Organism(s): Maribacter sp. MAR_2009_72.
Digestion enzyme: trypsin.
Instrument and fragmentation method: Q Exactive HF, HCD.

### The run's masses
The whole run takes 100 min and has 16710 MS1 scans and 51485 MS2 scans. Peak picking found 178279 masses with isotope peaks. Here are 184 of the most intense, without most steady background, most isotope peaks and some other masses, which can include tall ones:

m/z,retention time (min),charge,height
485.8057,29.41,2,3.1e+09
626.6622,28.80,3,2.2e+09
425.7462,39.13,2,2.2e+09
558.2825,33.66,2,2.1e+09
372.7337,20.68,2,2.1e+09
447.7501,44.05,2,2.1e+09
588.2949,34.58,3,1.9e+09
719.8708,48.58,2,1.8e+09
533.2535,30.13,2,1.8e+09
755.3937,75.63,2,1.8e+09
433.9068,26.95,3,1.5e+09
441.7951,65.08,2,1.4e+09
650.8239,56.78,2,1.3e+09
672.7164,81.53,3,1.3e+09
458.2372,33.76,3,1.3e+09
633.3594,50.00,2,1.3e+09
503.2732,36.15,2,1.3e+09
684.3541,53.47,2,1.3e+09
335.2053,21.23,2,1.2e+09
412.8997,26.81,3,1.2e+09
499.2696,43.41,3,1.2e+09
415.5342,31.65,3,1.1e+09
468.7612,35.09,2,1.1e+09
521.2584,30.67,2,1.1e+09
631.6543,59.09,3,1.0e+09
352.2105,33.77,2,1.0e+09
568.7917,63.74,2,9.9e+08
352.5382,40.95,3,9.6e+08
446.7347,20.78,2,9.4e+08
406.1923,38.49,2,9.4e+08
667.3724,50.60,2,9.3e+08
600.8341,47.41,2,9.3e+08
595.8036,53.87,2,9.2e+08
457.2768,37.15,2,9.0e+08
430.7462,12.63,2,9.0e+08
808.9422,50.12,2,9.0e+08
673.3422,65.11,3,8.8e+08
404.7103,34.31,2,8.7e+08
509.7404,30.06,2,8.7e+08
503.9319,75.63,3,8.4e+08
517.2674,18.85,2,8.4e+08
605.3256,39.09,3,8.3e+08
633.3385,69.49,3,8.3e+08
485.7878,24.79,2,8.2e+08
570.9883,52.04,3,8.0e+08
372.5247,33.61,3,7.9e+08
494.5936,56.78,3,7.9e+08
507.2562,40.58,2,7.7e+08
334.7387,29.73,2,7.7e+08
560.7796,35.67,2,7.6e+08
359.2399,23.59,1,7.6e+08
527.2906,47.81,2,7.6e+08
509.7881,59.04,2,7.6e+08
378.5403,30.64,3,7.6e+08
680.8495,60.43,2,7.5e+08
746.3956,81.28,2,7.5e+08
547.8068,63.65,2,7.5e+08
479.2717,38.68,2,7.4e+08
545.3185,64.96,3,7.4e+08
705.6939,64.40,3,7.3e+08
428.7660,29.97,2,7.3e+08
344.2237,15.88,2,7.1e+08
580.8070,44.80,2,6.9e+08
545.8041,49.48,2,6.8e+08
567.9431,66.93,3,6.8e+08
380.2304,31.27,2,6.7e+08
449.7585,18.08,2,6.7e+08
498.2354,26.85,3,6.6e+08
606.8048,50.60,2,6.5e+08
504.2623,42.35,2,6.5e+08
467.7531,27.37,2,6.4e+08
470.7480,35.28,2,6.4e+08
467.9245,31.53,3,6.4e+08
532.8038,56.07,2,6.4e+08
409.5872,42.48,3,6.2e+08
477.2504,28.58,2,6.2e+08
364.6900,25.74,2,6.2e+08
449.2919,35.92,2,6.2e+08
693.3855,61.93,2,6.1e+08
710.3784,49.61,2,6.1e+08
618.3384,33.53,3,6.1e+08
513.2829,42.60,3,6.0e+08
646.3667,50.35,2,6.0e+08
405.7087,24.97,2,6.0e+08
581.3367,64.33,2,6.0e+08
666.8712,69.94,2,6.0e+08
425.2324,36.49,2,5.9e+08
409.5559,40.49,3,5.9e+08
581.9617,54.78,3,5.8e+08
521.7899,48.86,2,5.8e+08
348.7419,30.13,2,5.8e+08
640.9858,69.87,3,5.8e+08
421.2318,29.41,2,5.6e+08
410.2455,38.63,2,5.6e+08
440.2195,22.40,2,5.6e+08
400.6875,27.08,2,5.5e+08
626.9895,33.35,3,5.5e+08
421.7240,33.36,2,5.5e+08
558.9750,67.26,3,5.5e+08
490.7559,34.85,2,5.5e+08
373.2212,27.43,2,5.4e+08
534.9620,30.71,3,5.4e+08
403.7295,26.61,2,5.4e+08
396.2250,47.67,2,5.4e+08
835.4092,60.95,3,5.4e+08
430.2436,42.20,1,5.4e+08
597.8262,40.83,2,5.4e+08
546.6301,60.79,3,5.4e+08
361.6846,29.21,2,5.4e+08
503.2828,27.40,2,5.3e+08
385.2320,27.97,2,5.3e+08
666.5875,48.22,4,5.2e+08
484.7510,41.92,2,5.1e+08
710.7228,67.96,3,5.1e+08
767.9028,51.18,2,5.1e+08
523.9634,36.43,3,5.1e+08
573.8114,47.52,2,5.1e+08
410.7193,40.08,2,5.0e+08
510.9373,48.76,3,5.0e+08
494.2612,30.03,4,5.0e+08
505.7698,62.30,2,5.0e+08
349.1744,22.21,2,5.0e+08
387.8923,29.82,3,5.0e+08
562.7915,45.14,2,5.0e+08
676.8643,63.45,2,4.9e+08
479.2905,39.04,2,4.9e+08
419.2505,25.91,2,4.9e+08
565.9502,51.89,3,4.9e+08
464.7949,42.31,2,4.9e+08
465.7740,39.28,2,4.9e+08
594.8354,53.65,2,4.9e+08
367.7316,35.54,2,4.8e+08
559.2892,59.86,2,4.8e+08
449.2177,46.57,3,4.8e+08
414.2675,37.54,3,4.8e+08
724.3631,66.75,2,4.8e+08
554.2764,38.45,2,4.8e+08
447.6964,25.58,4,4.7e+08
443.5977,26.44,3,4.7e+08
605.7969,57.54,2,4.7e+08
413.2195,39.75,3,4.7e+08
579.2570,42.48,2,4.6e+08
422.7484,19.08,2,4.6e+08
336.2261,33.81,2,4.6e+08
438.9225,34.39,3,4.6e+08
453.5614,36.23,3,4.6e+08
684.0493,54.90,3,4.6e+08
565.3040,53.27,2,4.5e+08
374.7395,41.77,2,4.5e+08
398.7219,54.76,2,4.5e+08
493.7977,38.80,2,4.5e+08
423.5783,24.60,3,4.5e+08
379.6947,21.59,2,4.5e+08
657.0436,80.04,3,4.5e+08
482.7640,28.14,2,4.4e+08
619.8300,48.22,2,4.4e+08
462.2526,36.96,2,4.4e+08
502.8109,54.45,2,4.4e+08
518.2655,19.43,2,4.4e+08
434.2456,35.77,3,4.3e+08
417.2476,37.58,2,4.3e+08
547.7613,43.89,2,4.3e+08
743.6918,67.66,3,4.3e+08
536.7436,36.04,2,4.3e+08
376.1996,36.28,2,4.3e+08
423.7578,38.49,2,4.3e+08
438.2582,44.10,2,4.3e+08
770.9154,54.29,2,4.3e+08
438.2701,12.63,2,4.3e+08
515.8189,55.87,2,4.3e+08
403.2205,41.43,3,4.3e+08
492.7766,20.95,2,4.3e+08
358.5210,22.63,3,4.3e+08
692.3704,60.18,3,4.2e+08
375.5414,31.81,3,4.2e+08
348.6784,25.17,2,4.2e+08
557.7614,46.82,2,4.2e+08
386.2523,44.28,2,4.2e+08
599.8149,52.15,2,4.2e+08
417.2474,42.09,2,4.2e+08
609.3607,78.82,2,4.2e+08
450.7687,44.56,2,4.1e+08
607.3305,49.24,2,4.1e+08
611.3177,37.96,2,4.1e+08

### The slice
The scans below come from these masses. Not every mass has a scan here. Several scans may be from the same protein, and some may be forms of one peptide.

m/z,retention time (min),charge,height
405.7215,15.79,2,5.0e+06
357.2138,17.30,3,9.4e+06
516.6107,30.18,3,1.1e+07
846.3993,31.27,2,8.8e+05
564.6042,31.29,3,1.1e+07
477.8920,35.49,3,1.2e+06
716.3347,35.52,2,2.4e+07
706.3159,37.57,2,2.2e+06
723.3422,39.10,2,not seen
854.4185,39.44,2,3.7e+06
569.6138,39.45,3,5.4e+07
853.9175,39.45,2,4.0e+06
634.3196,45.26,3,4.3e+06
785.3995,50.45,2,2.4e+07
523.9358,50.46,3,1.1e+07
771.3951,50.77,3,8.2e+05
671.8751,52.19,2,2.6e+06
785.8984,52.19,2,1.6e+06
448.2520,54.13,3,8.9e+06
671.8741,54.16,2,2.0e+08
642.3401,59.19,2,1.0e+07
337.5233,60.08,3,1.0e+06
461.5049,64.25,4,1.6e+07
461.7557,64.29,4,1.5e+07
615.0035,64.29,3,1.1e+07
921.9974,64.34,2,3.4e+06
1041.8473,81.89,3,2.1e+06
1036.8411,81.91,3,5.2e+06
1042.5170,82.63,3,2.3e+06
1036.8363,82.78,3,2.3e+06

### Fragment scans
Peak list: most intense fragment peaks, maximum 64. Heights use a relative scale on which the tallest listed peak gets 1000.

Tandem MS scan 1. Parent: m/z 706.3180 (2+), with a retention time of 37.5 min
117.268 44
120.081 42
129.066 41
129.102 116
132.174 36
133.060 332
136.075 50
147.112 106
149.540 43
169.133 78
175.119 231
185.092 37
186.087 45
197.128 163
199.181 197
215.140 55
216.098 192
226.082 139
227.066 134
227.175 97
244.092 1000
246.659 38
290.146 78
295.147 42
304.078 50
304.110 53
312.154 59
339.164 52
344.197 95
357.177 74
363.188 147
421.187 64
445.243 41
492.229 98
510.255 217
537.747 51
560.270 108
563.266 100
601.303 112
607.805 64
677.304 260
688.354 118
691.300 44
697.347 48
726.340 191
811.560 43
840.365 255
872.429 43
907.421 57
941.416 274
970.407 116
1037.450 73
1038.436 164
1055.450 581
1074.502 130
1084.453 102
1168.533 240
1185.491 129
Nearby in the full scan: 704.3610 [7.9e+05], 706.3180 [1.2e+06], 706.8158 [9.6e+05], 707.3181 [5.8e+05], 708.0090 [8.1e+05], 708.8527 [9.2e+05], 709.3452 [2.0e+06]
Candidate: DQINTYNAAMDR - near certain, 99%
Fragment matches:
244.09  b2
1055.45  y9
941.42  y8
677.30  y6
840.37  y7
1168.53  y10
175.12  y1
216.10  a2
1038.44  y9-NH3
226.08  b2-H2O
227.07  b2-NH3
563.27  y5
290.15  y2
357.18  b3
1037.45  y9-H2O
421.19  y3
339.16  b3-H2O
136.08  imm Y
186.09  NA internal

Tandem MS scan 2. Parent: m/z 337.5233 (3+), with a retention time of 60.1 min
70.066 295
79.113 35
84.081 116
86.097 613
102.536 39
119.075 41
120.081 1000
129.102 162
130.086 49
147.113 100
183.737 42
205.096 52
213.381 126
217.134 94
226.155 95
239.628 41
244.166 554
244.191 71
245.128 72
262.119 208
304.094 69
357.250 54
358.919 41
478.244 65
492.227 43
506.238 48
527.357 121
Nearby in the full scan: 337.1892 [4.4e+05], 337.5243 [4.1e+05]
Candidate: FNPFFIPK selected as M+1 - near certain, 99%
From: 3-oxoacyl-[acyl-carrier-protein] synthase 2 (SAMN05192540_0984, A0A1H4KMM5, Maribacter dokdonensis)
Fragment matches:
120.08  imm F
86.10  imm L/I
244.17  y2
70.07  imm P
262.12  b2
129.10  y1-H2O
84.08  imm K-NH3
147.11  y1
226.16  y2-H2O
217.13  PF-CO internal
245.13  PF internal
478.24  a4
357.25  y3
130.09  y1-NH3
506.24  b4

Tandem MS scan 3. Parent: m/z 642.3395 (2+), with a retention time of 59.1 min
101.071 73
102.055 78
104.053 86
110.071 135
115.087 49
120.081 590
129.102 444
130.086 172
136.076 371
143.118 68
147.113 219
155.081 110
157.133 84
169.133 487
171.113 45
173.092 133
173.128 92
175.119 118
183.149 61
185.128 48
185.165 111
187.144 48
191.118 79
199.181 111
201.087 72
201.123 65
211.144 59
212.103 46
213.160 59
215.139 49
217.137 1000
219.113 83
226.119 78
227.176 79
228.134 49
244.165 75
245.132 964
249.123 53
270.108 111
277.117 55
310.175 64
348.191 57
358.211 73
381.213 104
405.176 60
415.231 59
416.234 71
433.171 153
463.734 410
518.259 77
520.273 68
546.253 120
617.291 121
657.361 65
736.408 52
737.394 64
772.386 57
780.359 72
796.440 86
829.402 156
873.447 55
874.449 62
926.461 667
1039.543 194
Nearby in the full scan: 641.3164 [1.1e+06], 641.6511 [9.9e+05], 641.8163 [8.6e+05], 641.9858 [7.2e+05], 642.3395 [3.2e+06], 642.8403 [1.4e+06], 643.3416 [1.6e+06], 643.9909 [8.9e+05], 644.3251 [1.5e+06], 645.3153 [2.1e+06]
Candidate: IMLPGDYIAYK - near certain, 99%
Fragment matches:
217.14  a2
245.13  b2
926.46  y8
129.10  y1-H2O
463.73  y8 2+
136.08  imm Y
147.11  y1
1039.54  y9
130.09  y1-NH3
829.40  y7
433.17  PGDY internal
617.29  PGDYIA internal
546.25  PGDYI internal
270.11  PGD internal
155.08  PG internal
381.21  y3
104.05  imm M
157.13  IA-CO internal
358.21  b3
520.27  y9 2+
657.36  y5
310.18  y2
183.15  LP-CO internal
211.14  LP internal
772.39  y6
348.19  YIA internal
185.13  IA internal

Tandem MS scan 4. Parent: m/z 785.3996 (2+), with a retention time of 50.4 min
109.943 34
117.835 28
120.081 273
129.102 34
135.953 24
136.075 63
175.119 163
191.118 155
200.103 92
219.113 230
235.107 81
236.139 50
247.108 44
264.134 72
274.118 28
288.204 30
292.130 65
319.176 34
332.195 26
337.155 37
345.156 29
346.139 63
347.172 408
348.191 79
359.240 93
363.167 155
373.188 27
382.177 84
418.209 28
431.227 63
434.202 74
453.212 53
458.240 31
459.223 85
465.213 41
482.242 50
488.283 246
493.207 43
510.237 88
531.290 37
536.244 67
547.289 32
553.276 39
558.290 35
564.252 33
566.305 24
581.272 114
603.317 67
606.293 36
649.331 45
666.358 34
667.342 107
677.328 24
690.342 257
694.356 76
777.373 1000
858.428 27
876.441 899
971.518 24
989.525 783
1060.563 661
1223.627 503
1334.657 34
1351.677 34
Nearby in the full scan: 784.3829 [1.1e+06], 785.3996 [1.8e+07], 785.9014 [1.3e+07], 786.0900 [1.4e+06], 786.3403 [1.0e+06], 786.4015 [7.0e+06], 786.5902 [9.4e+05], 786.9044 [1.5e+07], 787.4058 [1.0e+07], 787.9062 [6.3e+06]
Candidate: FAQYALVSSDEAIR - near certain, 99%
From: 3-oxoacyl-[acyl-carrier-protein] synthase 2 (SAMN05192540_0984, A0A1H4KMM5, Maribacter dokdonensis)
Fragment matches:
777.37  y7
876.44  y8
989.53  y9
1060.56  y10
1223.63  y11
347.17  b3
120.08  imm F
690.34  y6
488.28  y4
219.11  b2
175.12  y1
191.12  a2
363.17  AQY internal
581.27  b5
667.34  y12-H2O 2+
359.24  y3
200.10  AQ internal
510.24  b4
235.11  YA internal
348.19  YAL internal
694.36  b6
434.20  AQYA internal
264.13  QY-CO internal
292.13  QY internal
136.08  imm Y
482.24  a4
493.21  b4-NH3
553.28  a5
1351.68  y12
1334.66  y12-NH3
666.36  a6
319.18  a3
288.20  y2
858.43  y8-H2O
677.33  b6-NH3
971.52  y9-H2O

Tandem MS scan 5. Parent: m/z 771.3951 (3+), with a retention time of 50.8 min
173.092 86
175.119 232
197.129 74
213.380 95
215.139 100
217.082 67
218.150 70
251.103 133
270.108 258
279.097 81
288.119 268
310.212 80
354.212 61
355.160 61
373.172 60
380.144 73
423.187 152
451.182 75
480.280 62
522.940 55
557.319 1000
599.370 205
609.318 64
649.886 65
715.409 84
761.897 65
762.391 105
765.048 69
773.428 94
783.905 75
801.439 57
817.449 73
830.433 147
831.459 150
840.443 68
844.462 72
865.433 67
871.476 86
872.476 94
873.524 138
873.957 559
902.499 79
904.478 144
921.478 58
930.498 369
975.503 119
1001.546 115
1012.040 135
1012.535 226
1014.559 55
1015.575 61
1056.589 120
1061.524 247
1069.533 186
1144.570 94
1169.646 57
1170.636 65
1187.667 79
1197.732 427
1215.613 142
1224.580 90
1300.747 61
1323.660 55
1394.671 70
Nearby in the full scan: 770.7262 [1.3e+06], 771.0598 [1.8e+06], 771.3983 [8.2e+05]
Candidate: ATDYLSDDMTPVKTENILKR selected as M+2 - near certain, 99%
Fragment matches:
873.96  y15 2+
1197.73  y10
930.50  y16 2+
288.12  b3
270.11  b3-H2O
175.12  y1
1012.54  y17 2+ 13C
599.37  y10 2+
1069.53  y18 2+
423.19  a4
830.43  y14 2+
873.52  y7
1012.04  y17 2+
251.10  DY-CO internal
173.09  b2
715.41  y12 2+
279.10  DY internal
451.18  b4
197.13  PV internal
380.14  TDY internal
765.05  p-NH3 3+
217.08  TD internal
649.89  y11 2+

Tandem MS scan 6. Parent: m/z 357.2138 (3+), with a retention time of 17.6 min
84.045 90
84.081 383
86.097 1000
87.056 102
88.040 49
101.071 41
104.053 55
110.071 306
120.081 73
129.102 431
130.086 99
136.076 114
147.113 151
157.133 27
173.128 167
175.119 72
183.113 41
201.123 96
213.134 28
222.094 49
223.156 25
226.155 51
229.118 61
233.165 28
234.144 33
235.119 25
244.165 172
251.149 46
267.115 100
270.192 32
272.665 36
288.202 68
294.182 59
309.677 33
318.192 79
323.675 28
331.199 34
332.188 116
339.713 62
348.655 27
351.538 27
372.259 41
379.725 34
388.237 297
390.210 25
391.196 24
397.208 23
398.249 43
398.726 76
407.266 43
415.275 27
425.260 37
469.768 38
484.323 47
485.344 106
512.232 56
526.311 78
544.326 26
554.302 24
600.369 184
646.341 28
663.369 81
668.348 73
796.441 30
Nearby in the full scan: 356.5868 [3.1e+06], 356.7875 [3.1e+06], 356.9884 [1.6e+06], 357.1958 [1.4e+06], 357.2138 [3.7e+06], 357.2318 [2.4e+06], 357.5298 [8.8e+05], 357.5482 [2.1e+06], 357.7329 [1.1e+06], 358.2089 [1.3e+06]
Candidate: RLQQHIFK - near certain, 99%
Fragment matches:
86.10  imm L/I
129.10  y1-H2O
84.08  imm K-NH3
110.07  imm H
147.11  y1
332.19  b5 2+
130.09  y1-NH3
84.05  imm Q-NH3
663.37  b5
526.31  b4
120.08  imm F
294.18  y2
398.25  b3
407.27  y3
101.07  imm Q
272.67  y4 2+
379.73  b6-H2O 2+
270.19  b2
646.34  b5-NH3
323.68  b5-NH3 2+
351.54  p-NH3 3+
544.33  y4

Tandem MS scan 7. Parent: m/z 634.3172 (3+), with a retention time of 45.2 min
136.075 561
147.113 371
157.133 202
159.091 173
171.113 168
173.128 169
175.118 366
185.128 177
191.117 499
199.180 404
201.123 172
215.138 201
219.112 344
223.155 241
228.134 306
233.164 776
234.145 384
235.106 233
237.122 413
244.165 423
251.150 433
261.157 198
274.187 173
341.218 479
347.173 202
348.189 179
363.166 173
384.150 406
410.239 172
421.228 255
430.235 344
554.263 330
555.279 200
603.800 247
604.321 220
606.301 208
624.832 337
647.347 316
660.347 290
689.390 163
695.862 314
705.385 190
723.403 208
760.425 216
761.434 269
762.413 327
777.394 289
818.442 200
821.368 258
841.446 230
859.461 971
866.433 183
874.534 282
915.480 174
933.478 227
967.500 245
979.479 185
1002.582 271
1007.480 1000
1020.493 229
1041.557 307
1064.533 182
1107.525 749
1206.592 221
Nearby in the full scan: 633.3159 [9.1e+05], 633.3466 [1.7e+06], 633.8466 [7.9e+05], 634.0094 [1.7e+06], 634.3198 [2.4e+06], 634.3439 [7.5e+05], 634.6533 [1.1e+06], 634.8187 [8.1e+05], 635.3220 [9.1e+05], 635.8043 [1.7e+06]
Candidate: FAQYALVSSDEAIRDSK selected as M+1 - very likely, 95%
From: 3-oxoacyl-[acyl-carrier-protein] synthase 2 (SAMN05192540_0984, A0A1H4KMM5, Maribacter dokdonensis)
Fragment matches:
1107.53  y10
136.08  imm Y
191.12  a2
234.15  y2
147.11  y1
219.11  b2
554.26  y10 2+
695.86  y13 2+
660.35  y12 2+
777.39  y14 2+
603.80  y11 2+
1020.49  y9
1206.59  y11
347.17  b3
818.44  y7
348.19  YAL internal
363.17  AQY internal
689.39  y6

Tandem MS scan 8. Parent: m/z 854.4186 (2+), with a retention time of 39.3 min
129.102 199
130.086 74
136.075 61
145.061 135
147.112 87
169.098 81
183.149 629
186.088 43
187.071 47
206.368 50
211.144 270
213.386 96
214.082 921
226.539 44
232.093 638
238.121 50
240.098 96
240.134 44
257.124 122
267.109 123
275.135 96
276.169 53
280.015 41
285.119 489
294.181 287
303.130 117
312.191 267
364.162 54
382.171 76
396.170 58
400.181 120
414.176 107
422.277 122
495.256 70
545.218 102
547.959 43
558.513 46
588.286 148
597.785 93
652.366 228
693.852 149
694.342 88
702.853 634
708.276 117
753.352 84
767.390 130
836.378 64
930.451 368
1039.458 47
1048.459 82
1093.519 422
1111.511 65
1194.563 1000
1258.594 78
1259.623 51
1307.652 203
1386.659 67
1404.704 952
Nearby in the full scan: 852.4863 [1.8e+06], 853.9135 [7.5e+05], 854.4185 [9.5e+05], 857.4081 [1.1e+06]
Candidate: SGSAPITYYDTEKFK selected as M+1 - near certain, 99%
From: 3-oxoacyl-[acyl-carrier-protein] synthase 2 (SAMN05192540_0984, A0A1H4KMM5, Maribacter dokdonensis)
Fragment matches:
1194.56  y9
1404.70  y11
214.08  b3-H2O
232.09  b3
702.85  y11 2+
183.15  PI-CO internal
285.12  b4-H2O
1093.52  y8
930.45  y7
294.18  y2
211.14  PI internal
312.19  PIT internal
652.37  y5
1307.65  y10
129.10  y1-H2O
693.85  y11-H2O 2+
145.06  b2
767.39  y6
422.28  y3
400.18  b5
303.13  b4
275.14  a4
597.79  y9 2+
694.34  y11-NH3 2+
147.11  y1
169.10  AP internal
382.17  b5-H2O
130.09  y1-NH3
495.26  b6-H2O
136.08  imm Y
276.17  y2-H2O

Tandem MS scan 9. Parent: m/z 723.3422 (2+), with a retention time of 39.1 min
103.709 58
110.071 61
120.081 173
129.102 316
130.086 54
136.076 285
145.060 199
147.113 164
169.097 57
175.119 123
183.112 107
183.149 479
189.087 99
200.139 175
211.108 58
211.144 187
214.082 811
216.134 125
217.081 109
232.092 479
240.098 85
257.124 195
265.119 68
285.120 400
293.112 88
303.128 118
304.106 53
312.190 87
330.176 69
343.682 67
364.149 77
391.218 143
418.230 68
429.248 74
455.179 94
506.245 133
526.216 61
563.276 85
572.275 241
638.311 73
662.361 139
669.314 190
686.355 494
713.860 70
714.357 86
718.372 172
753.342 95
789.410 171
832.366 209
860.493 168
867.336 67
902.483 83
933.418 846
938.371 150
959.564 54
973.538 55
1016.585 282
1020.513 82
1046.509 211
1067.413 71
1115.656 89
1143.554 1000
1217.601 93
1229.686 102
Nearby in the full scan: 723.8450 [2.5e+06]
Candidate: SGSAPITYYDTE[Methyl]K - very likely, 85%
From: 3-oxoacyl-[acyl-carrier-protein] synthase 2 (SAMN05192540_0984, A0A1H4KMM5, Maribacter dokdonensis)
Fragment matches:
1143.55  y9
933.42  y7
214.08  b3-H2O
232.09  b3
183.15  PI-CO internal
285.12  b4-H2O
129.10  y1-H2O
136.08  imm Y
572.28  y9 2+
1046.51  y8
832.37  y6
145.06  b2
669.31  y5
211.14  PI internal
147.11  y1
391.22  y3
506.25  y4
303.13  b4
217.08  DT internal
189.09  DT-CO internal
753.34  PITYYD internal
312.19  PIT internal
563.28  y9-H2O 2+
265.12  TY internal
169.10  AP internal
130.09  y1-NH3

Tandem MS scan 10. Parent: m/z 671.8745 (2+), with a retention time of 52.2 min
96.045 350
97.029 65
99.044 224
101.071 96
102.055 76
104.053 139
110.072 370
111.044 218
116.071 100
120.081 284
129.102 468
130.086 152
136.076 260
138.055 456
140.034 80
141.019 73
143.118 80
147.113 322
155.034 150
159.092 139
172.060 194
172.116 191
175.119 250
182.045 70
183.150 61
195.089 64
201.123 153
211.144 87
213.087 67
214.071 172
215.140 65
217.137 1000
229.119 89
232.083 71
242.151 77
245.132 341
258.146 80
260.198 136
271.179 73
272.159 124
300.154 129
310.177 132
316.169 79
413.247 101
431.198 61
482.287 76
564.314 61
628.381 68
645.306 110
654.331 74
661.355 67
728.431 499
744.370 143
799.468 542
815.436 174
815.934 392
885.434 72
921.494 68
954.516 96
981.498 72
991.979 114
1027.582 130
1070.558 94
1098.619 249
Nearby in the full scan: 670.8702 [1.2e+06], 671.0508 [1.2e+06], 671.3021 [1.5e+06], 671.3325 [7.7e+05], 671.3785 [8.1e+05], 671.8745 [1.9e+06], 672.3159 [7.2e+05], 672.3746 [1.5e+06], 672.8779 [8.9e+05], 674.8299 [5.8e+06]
Candidate: MIADIAPGNISIK - near certain, 99%
From: 3-oxoacyl-[acyl-carrier-protein] synthase 2 (SAMN05192540_0984, A0A1H4KMM5, Maribacter dokdonensis)
Fragment matches:
217.14  a2
799.47  y8
728.43  y7
129.10  y1-H2O
245.13  b2
147.11  y1
1098.62  y11
130.09  y1-NH3
104.05  imm M
260.20  y2
1027.58  y10
300.15  IAD internal
316.17  b3
431.20  b4

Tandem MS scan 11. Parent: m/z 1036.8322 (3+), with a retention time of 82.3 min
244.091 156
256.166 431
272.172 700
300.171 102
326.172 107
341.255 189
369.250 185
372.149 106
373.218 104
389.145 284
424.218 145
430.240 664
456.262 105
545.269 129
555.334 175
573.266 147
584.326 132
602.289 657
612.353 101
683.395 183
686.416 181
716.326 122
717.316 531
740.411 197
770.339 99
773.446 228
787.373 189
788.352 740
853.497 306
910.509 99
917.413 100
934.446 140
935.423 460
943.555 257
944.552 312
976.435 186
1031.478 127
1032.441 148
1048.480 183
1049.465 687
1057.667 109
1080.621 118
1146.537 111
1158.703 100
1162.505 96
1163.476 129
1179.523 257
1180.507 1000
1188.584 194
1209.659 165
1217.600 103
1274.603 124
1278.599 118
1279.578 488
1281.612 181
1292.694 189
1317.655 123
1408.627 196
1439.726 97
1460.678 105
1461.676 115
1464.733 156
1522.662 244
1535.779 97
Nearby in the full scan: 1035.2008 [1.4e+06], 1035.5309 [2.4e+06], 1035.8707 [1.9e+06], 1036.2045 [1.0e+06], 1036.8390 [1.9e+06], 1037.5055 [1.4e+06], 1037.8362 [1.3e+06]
Candidate: VGVIWGAGIGGLETFQNEVMNFAN[Deamidated]GDGTPR selected as M+1 - very likely, 90%
From: 3-oxoacyl-[acyl-carrier-protein] synthase 2 (SAMN05192540_0984, A0A1H4KMM5, Maribacter dokdonensis)
Fragment matches:
1180.51  y11
788.35  y8
272.17  y2
1049.47  y10
430.24  y4
602.29  y6
717.32  y7
1279.58  y12
935.42  y9
256.17  b3
853.50  b9
1522.66  y14
740.41  b8
1408.63  y13
1292.69  b14-H2O
341.26  a4
369.25  b4
683.40  b7
555.33  b5
1209.66  b13
244.09  NE internal
1032.44  y10-NH3
545.27  y5
1163.48  y11-NH3
1080.62  b12
372.15  QNE internal
456.26  GVIW internal
373.22  y3
300.17  IW internal
612.35  b6
917.41  y9-H2O
910.51  b10
770.34  y8-H2O
1162.51  y11-H2O

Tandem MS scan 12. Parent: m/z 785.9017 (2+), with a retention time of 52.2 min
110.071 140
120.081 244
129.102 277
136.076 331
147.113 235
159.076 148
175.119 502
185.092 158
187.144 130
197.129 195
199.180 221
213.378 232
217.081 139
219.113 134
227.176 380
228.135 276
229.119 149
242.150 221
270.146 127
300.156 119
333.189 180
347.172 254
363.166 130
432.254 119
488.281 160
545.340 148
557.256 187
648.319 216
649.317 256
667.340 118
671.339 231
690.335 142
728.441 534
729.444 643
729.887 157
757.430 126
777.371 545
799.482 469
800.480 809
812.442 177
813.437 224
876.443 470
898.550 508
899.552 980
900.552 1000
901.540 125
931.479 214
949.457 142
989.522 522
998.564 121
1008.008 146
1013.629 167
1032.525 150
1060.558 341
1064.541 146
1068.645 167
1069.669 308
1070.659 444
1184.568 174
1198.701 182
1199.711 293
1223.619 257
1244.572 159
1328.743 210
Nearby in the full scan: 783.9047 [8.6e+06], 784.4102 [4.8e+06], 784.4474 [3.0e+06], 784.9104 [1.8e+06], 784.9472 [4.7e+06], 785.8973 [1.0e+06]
Candidate: FAQYALVSSDEAIR selected as M+1 - near certain, 99%
From: 3-oxoacyl-[acyl-carrier-protein] synthase 2 (SAMN05192540_0984, A0A1H4KMM5, Maribacter dokdonensis)
Fragment matches:
777.37  y7
989.52  y9
175.12  y1
876.44  y8
1060.56  y10
136.08  imm Y
1223.62  y11
347.17  b3
120.08  imm F
488.28  y4
690.34  y6
219.11  b2
363.17  AQY internal
667.34  y12-H2O 2+

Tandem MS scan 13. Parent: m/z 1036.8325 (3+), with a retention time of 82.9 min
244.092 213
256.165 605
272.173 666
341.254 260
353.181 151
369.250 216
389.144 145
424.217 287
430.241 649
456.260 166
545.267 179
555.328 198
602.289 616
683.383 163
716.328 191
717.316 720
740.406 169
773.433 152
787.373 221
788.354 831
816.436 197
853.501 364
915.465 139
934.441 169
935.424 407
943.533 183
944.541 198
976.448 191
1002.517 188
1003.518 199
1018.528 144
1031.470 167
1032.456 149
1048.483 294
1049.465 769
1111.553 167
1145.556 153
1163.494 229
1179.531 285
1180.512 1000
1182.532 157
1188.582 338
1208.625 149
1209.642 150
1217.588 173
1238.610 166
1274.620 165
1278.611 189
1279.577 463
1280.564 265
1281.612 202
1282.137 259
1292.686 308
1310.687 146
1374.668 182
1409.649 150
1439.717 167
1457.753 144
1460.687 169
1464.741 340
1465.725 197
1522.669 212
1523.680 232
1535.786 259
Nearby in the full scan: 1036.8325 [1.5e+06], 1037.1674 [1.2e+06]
Candidate: VGVIWGAGIGGLETFQNEVMNFAN[Deamidated]GDGTPR selected as M+1 - very likely, 90%
From: 3-oxoacyl-[acyl-carrier-protein] synthase 2 (SAMN05192540_0984, A0A1H4KMM5, Maribacter dokdonensis)
Fragment matches:
1180.51  y11
788.35  y8
1049.47  y10
717.32  y7
272.17  y2
430.24  y4
602.29  y6
256.17  b3
1279.58  y12
935.42  y9
853.50  b9
1292.69  b14-H2O
341.25  a4
1523.68  y14 13C
1163.49  y11-NH3
369.25  b4
244.09  NE internal
1522.67  y14
555.33  b5
545.27  y5
740.41  b8
1031.47  y10-H2O
456.26  GVIW internal
683.38  b7
1209.64  b13

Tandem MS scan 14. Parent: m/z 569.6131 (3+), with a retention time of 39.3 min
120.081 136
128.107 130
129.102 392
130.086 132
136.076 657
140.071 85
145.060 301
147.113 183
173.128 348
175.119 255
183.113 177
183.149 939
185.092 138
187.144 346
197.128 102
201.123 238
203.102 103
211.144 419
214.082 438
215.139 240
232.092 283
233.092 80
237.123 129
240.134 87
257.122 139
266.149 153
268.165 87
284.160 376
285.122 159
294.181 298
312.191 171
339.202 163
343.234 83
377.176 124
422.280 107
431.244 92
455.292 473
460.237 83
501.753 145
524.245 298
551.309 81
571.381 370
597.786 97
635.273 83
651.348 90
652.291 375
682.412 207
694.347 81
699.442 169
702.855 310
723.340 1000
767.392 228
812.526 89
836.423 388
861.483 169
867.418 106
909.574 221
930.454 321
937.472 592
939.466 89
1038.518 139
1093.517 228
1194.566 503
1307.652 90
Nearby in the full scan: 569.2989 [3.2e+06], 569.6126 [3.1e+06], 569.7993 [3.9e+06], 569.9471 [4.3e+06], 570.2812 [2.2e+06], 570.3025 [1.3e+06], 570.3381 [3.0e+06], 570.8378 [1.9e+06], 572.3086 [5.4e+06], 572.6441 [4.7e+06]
Relative to scan 9, this peptide measures about 261.15 Da heavier. Recurring here: that scan's b2, b3 and y1. Moved by the same mass: scan 9's y4 to 767.39 (y6 here), y5 to 930.45 (y7 here), y6 to 1093.52 (y8 here), y7 to 1194.57 (y9 here), y8 to 1307.65 (y10 here).
Candidate: SGSAPITYYDTEKFK - near certain, 99%
From: 3-oxoacyl-[acyl-carrier-protein] synthase 2 (SAMN05192540_0984, A0A1H4KMM5, Maribacter dokdonensis)
Fragment matches:
136.08  imm Y
1194.57  y9
214.08  b3-H2O
129.10  y1-H2O
930.45  y7
702.86  y11 2+
145.06  b2
294.18  y2
232.09  b3
767.39  y6
1093.52  y8
147.11  y1
312.19  PIT internal
285.12  b4-H2O
120.08  imm F
130.09  y1-NH3
422.28  y3
597.79  y9 2+
1307.65  y10
694.35  y11-NH3 2+
Apparently also in the isolation window: VTTLAQFSDR, charge 2, m/z 569.30; its peaks: y1 175.12, b2 201.12, y3 377.18, y4 524.25, y6 723.34, y7 836.42, y8 937.47, y9 1038.52

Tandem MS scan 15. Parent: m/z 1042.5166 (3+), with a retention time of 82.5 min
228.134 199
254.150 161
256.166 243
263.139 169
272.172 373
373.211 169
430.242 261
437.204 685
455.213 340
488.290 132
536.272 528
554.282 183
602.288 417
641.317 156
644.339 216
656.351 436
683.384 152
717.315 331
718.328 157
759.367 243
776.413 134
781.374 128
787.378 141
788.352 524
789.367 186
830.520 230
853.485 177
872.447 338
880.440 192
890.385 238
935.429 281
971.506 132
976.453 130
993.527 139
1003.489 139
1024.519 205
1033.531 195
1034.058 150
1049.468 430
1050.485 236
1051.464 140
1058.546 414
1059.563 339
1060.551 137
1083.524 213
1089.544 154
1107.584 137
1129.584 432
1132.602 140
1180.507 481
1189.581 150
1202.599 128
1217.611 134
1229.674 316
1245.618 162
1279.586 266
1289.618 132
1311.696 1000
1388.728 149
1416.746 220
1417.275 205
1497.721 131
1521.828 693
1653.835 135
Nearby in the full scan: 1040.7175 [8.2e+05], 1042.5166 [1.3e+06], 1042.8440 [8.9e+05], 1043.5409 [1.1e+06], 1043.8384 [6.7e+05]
Candidate: VGVIWGAGIGGLETFQNEVM[Oxidation]NFAN[Deamidated]GDGTPR selected as M+2 - likely, 75%
From: 3-oxoacyl-[acyl-carrier-protein] synthase 2 (SAMN05192540_0984, A0A1H4KMM5, Maribacter dokdonensis), if the peptide is right
Fragment matches:
788.35  y8
1049.47  y10
602.29  y6
272.17  y2
717.32  y7
935.43  y9
430.24  y4
256.17  b3
853.49  b9
683.38  b7

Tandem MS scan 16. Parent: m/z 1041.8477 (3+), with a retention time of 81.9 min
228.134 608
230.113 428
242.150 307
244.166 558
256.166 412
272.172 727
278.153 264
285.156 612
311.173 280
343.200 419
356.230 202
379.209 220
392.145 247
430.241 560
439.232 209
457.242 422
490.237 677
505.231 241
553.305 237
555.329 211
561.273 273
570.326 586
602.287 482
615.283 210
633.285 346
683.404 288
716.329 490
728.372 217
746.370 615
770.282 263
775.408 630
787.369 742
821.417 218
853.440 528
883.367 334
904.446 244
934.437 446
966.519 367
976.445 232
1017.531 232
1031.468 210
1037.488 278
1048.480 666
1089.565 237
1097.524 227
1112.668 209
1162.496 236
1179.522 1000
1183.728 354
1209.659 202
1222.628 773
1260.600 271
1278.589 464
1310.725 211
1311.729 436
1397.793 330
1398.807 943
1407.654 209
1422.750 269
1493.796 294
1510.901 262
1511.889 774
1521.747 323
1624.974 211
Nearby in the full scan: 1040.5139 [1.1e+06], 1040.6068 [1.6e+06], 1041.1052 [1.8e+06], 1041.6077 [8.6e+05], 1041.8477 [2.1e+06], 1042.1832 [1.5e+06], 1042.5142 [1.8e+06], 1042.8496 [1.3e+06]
Candidate: VGVIWGAGIGGLETFQNEVM[Oxidation]NFANGDGTPR selected as M+1 - very likely, 90%
From: 3-oxoacyl-[acyl-carrier-protein] synthase 2 (SAMN05192540_0984, A0A1H4KMM5, Maribacter dokdonensis)
Fragment matches:
787.37  y8
272.17  y2
1048.48  y10
285.16  GIGG internal
228.13  GIG internal
430.24  y4
716.33  y7
602.29  y6
934.44  y9
256.17  b3
242.15  AGI internal
555.33  b5
1209.66  b13

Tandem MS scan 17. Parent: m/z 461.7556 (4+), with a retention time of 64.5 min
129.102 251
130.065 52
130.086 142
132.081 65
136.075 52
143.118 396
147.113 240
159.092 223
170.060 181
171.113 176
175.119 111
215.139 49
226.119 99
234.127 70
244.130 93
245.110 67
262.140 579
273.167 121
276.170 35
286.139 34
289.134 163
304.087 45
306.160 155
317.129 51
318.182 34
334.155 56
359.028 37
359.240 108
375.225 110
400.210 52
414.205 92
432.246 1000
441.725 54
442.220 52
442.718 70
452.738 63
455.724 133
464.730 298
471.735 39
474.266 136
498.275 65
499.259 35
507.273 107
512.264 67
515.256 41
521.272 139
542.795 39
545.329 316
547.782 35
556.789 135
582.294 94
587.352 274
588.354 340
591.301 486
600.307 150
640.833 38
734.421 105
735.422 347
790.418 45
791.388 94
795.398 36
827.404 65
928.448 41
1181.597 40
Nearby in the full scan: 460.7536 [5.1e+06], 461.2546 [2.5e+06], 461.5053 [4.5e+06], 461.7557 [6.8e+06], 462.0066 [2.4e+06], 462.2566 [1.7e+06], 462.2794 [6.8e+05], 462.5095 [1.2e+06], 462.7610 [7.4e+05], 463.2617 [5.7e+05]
Candidate: GLFKEDHTLASVLGIDK selected as M+1 - near certain, 99%
Fragment matches:
432.25  y4
262.14  y2
591.30  b11-H2O 2+
143.12  a2
545.33  y5
464.73  b8 2+
129.10  y1-H2O
147.11  y1
171.11  b2
600.31  b11 2+
130.09  y1-NH3
521.27  b9 2+
556.79  b10 2+
455.72  b8-H2O 2+
273.17  y5 2+
375.23  y3
244.13  y2-H2O
414.21  b7 2+
245.11  y2-NH3
512.26  b9-H2O 2+
827.40  b7
215.14  TL internal
928.45  b8
1181.60  b11-H2O
640.83  b12-H2O 2+
547.78  b10-H2O 2+
276.17  FK internal
286.14  GID internal
318.18  b3

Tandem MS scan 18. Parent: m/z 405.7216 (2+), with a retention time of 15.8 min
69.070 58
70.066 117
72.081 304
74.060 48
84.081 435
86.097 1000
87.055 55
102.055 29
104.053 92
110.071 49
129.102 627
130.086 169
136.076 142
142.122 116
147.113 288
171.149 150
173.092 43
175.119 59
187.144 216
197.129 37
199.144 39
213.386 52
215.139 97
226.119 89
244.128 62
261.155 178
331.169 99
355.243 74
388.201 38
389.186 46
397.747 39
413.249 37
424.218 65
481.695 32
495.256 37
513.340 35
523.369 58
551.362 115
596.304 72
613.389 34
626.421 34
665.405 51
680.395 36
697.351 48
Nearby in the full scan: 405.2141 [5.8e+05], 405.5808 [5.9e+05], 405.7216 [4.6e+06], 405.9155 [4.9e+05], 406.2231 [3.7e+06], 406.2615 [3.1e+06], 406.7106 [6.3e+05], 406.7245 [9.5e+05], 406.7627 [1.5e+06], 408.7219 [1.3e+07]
Candidate: ITTAYNK - near certain, 99%
Fragment matches:
86.10  imm L/I
129.10  y1-H2O
84.08  imm K-NH3
147.11  y1
187.14  a2
261.16  y2
130.09  y1-NH3
136.08  imm Y
215.14  b2
596.30  y5
424.22  y3
244.13  y2-NH3
87.06  imm N
697.35  y6
74.06  imm T
173.09  TA internal
495.26  y4
197.13  b2-H2O

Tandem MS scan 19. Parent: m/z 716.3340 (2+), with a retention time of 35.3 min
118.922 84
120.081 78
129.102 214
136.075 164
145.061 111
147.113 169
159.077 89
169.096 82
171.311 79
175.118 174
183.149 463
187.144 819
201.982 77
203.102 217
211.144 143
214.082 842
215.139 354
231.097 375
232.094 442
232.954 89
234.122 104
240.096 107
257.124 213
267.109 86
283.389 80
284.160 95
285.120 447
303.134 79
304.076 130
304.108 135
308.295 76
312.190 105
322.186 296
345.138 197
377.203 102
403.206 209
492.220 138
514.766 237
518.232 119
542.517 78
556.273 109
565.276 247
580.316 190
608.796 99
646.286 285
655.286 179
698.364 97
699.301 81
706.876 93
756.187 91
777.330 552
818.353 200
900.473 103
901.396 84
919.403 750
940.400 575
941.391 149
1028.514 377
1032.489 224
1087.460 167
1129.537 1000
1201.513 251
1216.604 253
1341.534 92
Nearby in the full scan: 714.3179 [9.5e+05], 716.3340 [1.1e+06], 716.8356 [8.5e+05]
Relative to scan 9, this peptide measures about 14.02 Da lighter. Shared peaks include scan 9's b2, b3, b4 and y1. Shifted by that mass: scan 9's y3 to 377.20, y4 to 492.22, y5 to 655.29, y6 to 818.35, y7 to 919.40.
Candidate: SGSAPITYYDTEK - near certain, 99%
From: 3-oxoacyl-[acyl-carrier-protein] synthase 2 (SAMN05192540_0984, A0A1H4KMM5, Maribacter dokdonensis)
Fragment matches:
1129.54  y9
214.08  b3-H2O
919.40  y7
285.12  b4-H2O
232.09  b3
565.28  y9 2+
1032.49  y8
129.10  y1-H2O
818.35  y6
655.29  y5
147.11  y1
136.08  imm Y
492.22  y4
145.06  b2
556.27  y9-H2O 2+
312.19  PIT internal
377.20  y3
901.40  y7-H2O
303.13  b4
Apparently also in the isolation window: TENFYMQDNNR, charge 2, m/z 716.30; its peaks: y1 175.12, b2 231.10, b3 345.14, y3 403.21, y4 518.23, y5 646.29, y6 777.33, y8 1087.46

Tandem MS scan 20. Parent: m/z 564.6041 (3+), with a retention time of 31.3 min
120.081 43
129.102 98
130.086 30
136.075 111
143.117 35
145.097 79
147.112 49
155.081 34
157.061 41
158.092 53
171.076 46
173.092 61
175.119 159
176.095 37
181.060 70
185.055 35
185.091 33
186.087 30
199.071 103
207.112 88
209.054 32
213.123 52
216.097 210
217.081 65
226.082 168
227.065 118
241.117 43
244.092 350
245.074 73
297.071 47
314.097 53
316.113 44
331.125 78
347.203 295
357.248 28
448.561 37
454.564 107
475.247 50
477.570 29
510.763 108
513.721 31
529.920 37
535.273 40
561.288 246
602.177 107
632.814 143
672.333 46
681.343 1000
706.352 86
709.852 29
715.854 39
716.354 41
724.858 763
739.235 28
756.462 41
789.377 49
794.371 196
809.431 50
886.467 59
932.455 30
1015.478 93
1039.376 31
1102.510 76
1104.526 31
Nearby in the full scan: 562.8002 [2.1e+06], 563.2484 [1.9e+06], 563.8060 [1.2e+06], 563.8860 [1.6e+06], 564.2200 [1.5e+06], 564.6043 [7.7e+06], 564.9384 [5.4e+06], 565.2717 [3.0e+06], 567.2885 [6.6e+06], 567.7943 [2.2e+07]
Candidate: NESPE[Methyl]TASRPFDATR - very likely, 90%
From: a variant or close relative of 3-oxoacyl-[acyl-carrier-protein] synthase 2 (SAMN05192540_0984, A0A1H4KMM5, Maribacter dokdonensis)
Fragment matches:
681.34  y12 2+
724.86  y13 2+
244.09  b2
347.20  y3
561.29  y10 2+
216.10  a2
226.08  b2-H2O
175.12  y1
632.81  y11 2+
227.07  b2-NH3
510.76  y9 2+
454.56  y12 3+
199.07  ES-H2O internal
706.35  y6
145.10  TA-CO internal
331.13  b3
217.08  ES internal
173.09  TA internal
314.10  b3-NH3
158.09  y1-NH3
213.12  PE[Methyl]-CO internal
475.25  y8 2+
789.38  y14 2+
672.33  y12-H2O 2+
241.12  PE[Methyl] internal
120.08  imm F
716.35  y13-H2O 2+ 13C
715.85  y13-H2O 2+
155.08  TA-H2O internal
185.09  SP internal
932.46  y8-NH3

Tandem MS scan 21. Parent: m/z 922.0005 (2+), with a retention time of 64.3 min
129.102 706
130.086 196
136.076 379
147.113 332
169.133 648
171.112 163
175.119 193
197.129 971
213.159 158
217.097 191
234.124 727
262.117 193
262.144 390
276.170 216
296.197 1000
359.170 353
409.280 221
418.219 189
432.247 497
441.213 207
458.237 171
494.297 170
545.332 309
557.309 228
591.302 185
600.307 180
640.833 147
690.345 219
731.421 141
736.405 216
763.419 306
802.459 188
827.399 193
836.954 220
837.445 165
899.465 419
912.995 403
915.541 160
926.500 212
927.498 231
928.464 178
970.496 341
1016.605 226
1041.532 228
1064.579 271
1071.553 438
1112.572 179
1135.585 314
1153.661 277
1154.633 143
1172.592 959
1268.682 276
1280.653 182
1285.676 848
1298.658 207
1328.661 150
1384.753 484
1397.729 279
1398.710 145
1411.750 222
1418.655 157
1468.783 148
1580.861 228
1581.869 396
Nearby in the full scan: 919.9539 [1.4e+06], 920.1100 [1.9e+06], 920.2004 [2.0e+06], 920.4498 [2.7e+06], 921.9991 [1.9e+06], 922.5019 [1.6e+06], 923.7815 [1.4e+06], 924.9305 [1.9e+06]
Candidate: GLFKEDHTLASVLGIDK - near certain, 99%
Fragment matches:
129.10  y1-H2O
432.25  y4
913.00  p-H2O 2+
1581.87  b15
262.14  y2
147.11  y1
545.33  y5
763.42  y14 2+
1397.73  y13
1153.66  y11
1268.68  y12
1041.53  b9
557.31  b5-H2O
1016.61  y10
1411.75  b13
836.95  y15 2+
690.35  b6
1298.66  b12
130.09  y1-NH3
827.40  b7
802.46  y8
591.30  b11-H2O 2+
1280.65  b12-H2O
600.31  b11 2+
1112.57  b10
928.46  b8
171.11  b2
915.54  y9
1468.78  b14
640.83  b12-H2O 2+
731.42  y7
Apparently also in the isolation window: NFPVVITTAYNQYALK, charge 2, m/z 921.49; its peaks: b2 262.12, b3 359.17, b4 458.24, y4 494.30, y7 899.47, y8 970.50, y9 1071.55, y10 1172.59, y11 1285.68, y12 1384.75, y14 1580.86

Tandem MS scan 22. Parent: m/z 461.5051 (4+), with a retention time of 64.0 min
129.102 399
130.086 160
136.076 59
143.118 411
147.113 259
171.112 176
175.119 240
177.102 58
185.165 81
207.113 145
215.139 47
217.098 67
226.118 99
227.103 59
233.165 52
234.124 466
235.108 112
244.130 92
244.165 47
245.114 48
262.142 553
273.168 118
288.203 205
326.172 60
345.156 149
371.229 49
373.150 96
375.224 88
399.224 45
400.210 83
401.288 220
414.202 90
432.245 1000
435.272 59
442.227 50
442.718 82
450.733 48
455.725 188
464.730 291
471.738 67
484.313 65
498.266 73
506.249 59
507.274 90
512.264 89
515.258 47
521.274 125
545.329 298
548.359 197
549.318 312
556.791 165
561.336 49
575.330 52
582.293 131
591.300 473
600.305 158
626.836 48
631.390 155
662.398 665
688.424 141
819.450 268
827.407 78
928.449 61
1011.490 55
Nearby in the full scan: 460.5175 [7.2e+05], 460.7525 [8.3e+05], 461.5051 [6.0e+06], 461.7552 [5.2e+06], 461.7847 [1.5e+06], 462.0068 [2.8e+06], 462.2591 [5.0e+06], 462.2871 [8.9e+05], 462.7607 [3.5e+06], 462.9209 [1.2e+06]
Same neutral mass as scan 21, at another charge and at about the same time. Recurring here: scan 21's b2, b7, b8, b11 2+, y1, y2, y4 and y5.
Candidate: GLFKEDHTLASVLGIDK - near certain, 99%
Fragment matches:
432.25  y4
262.14  y2
591.30  b11-H2O 2+
143.12  a2
129.10  y1-H2O
545.33  y5
464.73  b8 2+
147.11  y1
455.73  b8-H2O 2+
171.11  b2
556.79  b10 2+
130.09  y1-NH3
600.31  b11 2+
521.27  b9 2+
273.17  y5 2+
244.13  y2-H2O
414.20  b7 2+
512.26  b9-H2O 2+
375.22  y3
827.41  b7
928.45  b8
575.33  b5
371.23  LASV internal
245.11  y2-NH3
215.14  TL internal
399.22  LGID internal

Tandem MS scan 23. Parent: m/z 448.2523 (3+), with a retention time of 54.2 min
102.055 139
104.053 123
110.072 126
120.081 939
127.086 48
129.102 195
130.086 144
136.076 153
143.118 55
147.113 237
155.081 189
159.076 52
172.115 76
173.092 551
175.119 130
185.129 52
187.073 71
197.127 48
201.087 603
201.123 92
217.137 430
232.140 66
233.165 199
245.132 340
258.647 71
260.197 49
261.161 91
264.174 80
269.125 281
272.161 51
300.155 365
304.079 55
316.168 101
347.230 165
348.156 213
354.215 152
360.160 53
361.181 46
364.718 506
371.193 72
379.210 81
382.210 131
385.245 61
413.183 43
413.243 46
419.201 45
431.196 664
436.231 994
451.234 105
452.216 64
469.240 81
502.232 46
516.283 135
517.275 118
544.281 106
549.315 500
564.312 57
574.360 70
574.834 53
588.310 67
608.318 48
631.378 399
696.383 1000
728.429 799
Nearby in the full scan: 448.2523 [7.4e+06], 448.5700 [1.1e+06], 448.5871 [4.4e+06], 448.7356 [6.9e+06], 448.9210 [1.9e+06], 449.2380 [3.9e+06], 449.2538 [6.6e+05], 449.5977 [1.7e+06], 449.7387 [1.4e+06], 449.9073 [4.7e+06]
The same neutral mass as scan 10, in a different charge state, but 2 min later. Shared peaks include that scan's b2, b3, b4, y1, y2 and y7.
Candidate: MIADIAPGNISIK - near certain, 99%
From: 3-oxoacyl-[acyl-carrier-protein] synthase 2 (SAMN05192540_0984, A0A1H4KMM5, Maribacter dokdonensis)
Fragment matches:
728.43  y7
431.20  b4
364.72  y7 2+
217.14  a2
631.38  y6
300.16  IAD internal
245.13  b2
269.13  PGN internal
147.11  y1
129.10  y1-H2O
347.23  y3
130.09  y1-NH3
516.28  a5
382.21  PGNI internal
104.05  imm M
544.28  b5
316.17  b3
469.24  PGNIS internal
371.19  ADIA internal
574.36  y5
260.20  y2
413.24  IADI internal
413.18  b4-H2O

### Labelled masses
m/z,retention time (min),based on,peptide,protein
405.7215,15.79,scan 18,ITTAYNK,-
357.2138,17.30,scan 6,RLQQHIFK,-
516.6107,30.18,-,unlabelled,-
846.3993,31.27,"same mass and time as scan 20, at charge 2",NESPE[Methyl]TASRPFDATR,a variant or close relative of 3-oxoacyl-[acyl-carrier-protein] synthase 2 (A0A1H4KMM5)
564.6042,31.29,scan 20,NESPE[Methyl]TASRPFDATR,a variant or close relative of 3-oxoacyl-[acyl-carrier-protein] synthase 2 (A0A1H4KMM5)
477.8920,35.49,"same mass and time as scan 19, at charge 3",SGSAPITYYDTEK,3-oxoacyl-[acyl-carrier-protein] synthase 2 (A0A1H4KMM5)
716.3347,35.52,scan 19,SGSAPITYYDTEK,3-oxoacyl-[acyl-carrier-protein] synthase 2 (A0A1H4KMM5)
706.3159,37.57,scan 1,DQINTYNAAMDR,-
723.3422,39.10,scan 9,SGSAPITYYDTE[Methyl]K,3-oxoacyl-[acyl-carrier-protein] synthase 2 (A0A1H4KMM5)
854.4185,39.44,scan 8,SGSAPITYYDTEKFK selected as M+1,3-oxoacyl-[acyl-carrier-protein] synthase 2 (A0A1H4KMM5)
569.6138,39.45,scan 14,SGSAPITYYDTEKFK,3-oxoacyl-[acyl-carrier-protein] synthase 2 (A0A1H4KMM5)
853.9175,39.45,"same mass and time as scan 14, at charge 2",SGSAPITYYDTEKFK,3-oxoacyl-[acyl-carrier-protein] synthase 2 (A0A1H4KMM5)
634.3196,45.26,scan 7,FAQYALVSSDEAIRDSK selected as M+1,3-oxoacyl-[acyl-carrier-protein] synthase 2 (A0A1H4KMM5)
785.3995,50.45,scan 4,FAQYALVSSDEAIR,3-oxoacyl-[acyl-carrier-protein] synthase 2 (A0A1H4KMM5)
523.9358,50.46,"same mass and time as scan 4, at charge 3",FAQYALVSSDEAIR,3-oxoacyl-[acyl-carrier-protein] synthase 2 (A0A1H4KMM5)
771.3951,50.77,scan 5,ATDYLSDDMTPVKTENILKR selected as M+2,-
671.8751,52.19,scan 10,MIADIAPGNISIK,3-oxoacyl-[acyl-carrier-protein] synthase 2 (A0A1H4KMM5)
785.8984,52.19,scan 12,FAQYALVSSDEAIR selected as M+1,3-oxoacyl-[acyl-carrier-protein] synthase 2 (A0A1H4KMM5)
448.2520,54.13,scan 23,MIADIAPGNISIK,3-oxoacyl-[acyl-carrier-protein] synthase 2 (A0A1H4KMM5)
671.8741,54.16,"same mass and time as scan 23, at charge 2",MIADIAPGNISIK,3-oxoacyl-[acyl-carrier-protein] synthase 2 (A0A1H4KMM5)
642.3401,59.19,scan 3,IMLPGDYIAYK,-
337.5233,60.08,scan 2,FNPFFIPK selected as M+1,3-oxoacyl-[acyl-carrier-protein] synthase 2 (A0A1H4KMM5)
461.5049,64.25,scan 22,GLFKEDHTLASVLGIDK,-
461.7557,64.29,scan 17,GLFKEDHTLASVLGIDK selected as M+1,-
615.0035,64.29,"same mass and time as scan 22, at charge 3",GLFKEDHTLASVLGIDK,-
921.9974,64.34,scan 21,GLFKEDHTLASVLGIDK,-
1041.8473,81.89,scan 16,VGVIWGAGIGGLETFQNEVM[Oxidation]NFANGDGTPR selected as M+1,3-oxoacyl-[acyl-carrier-protein] synthase 2 (A0A1H4KMM5)
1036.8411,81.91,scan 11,VGVIWGAGIGGLETFQNEVMNFAN[Deamidated]GDGTPR selected as M+1,3-oxoacyl-[acyl-carrier-protein] synthase 2 (A0A1H4KMM5)
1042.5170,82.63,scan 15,VGVIWGAGIGGLETFQNEVM[Oxidation]NFAN[Deamidated]GDGTPR selected as M+2 (uncertain),"3-oxoacyl-[acyl-carrier-protein] synthase 2 (A0A1H4KMM5), if the peptide is right"
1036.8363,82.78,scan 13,VGVIWGAGIGGLETFQNEVMNFAN[Deamidated]GDGTPR selected as M+1,3-oxoacyl-[acyl-carrier-protein] synthase 2 (A0A1H4KMM5)

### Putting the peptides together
- Scans 2, 4, 7, 8, 9, 10, 11, 12, 13, 14, 16, 19, 20 and 23: 8 peptides of 3-oxoacyl-[acyl-carrier-protein] synthase 2 (SAMN05192540_0984, A0A1H4KMM5, Maribacter dokdonensis) or of its close relatives. Scan 15 may belong here too.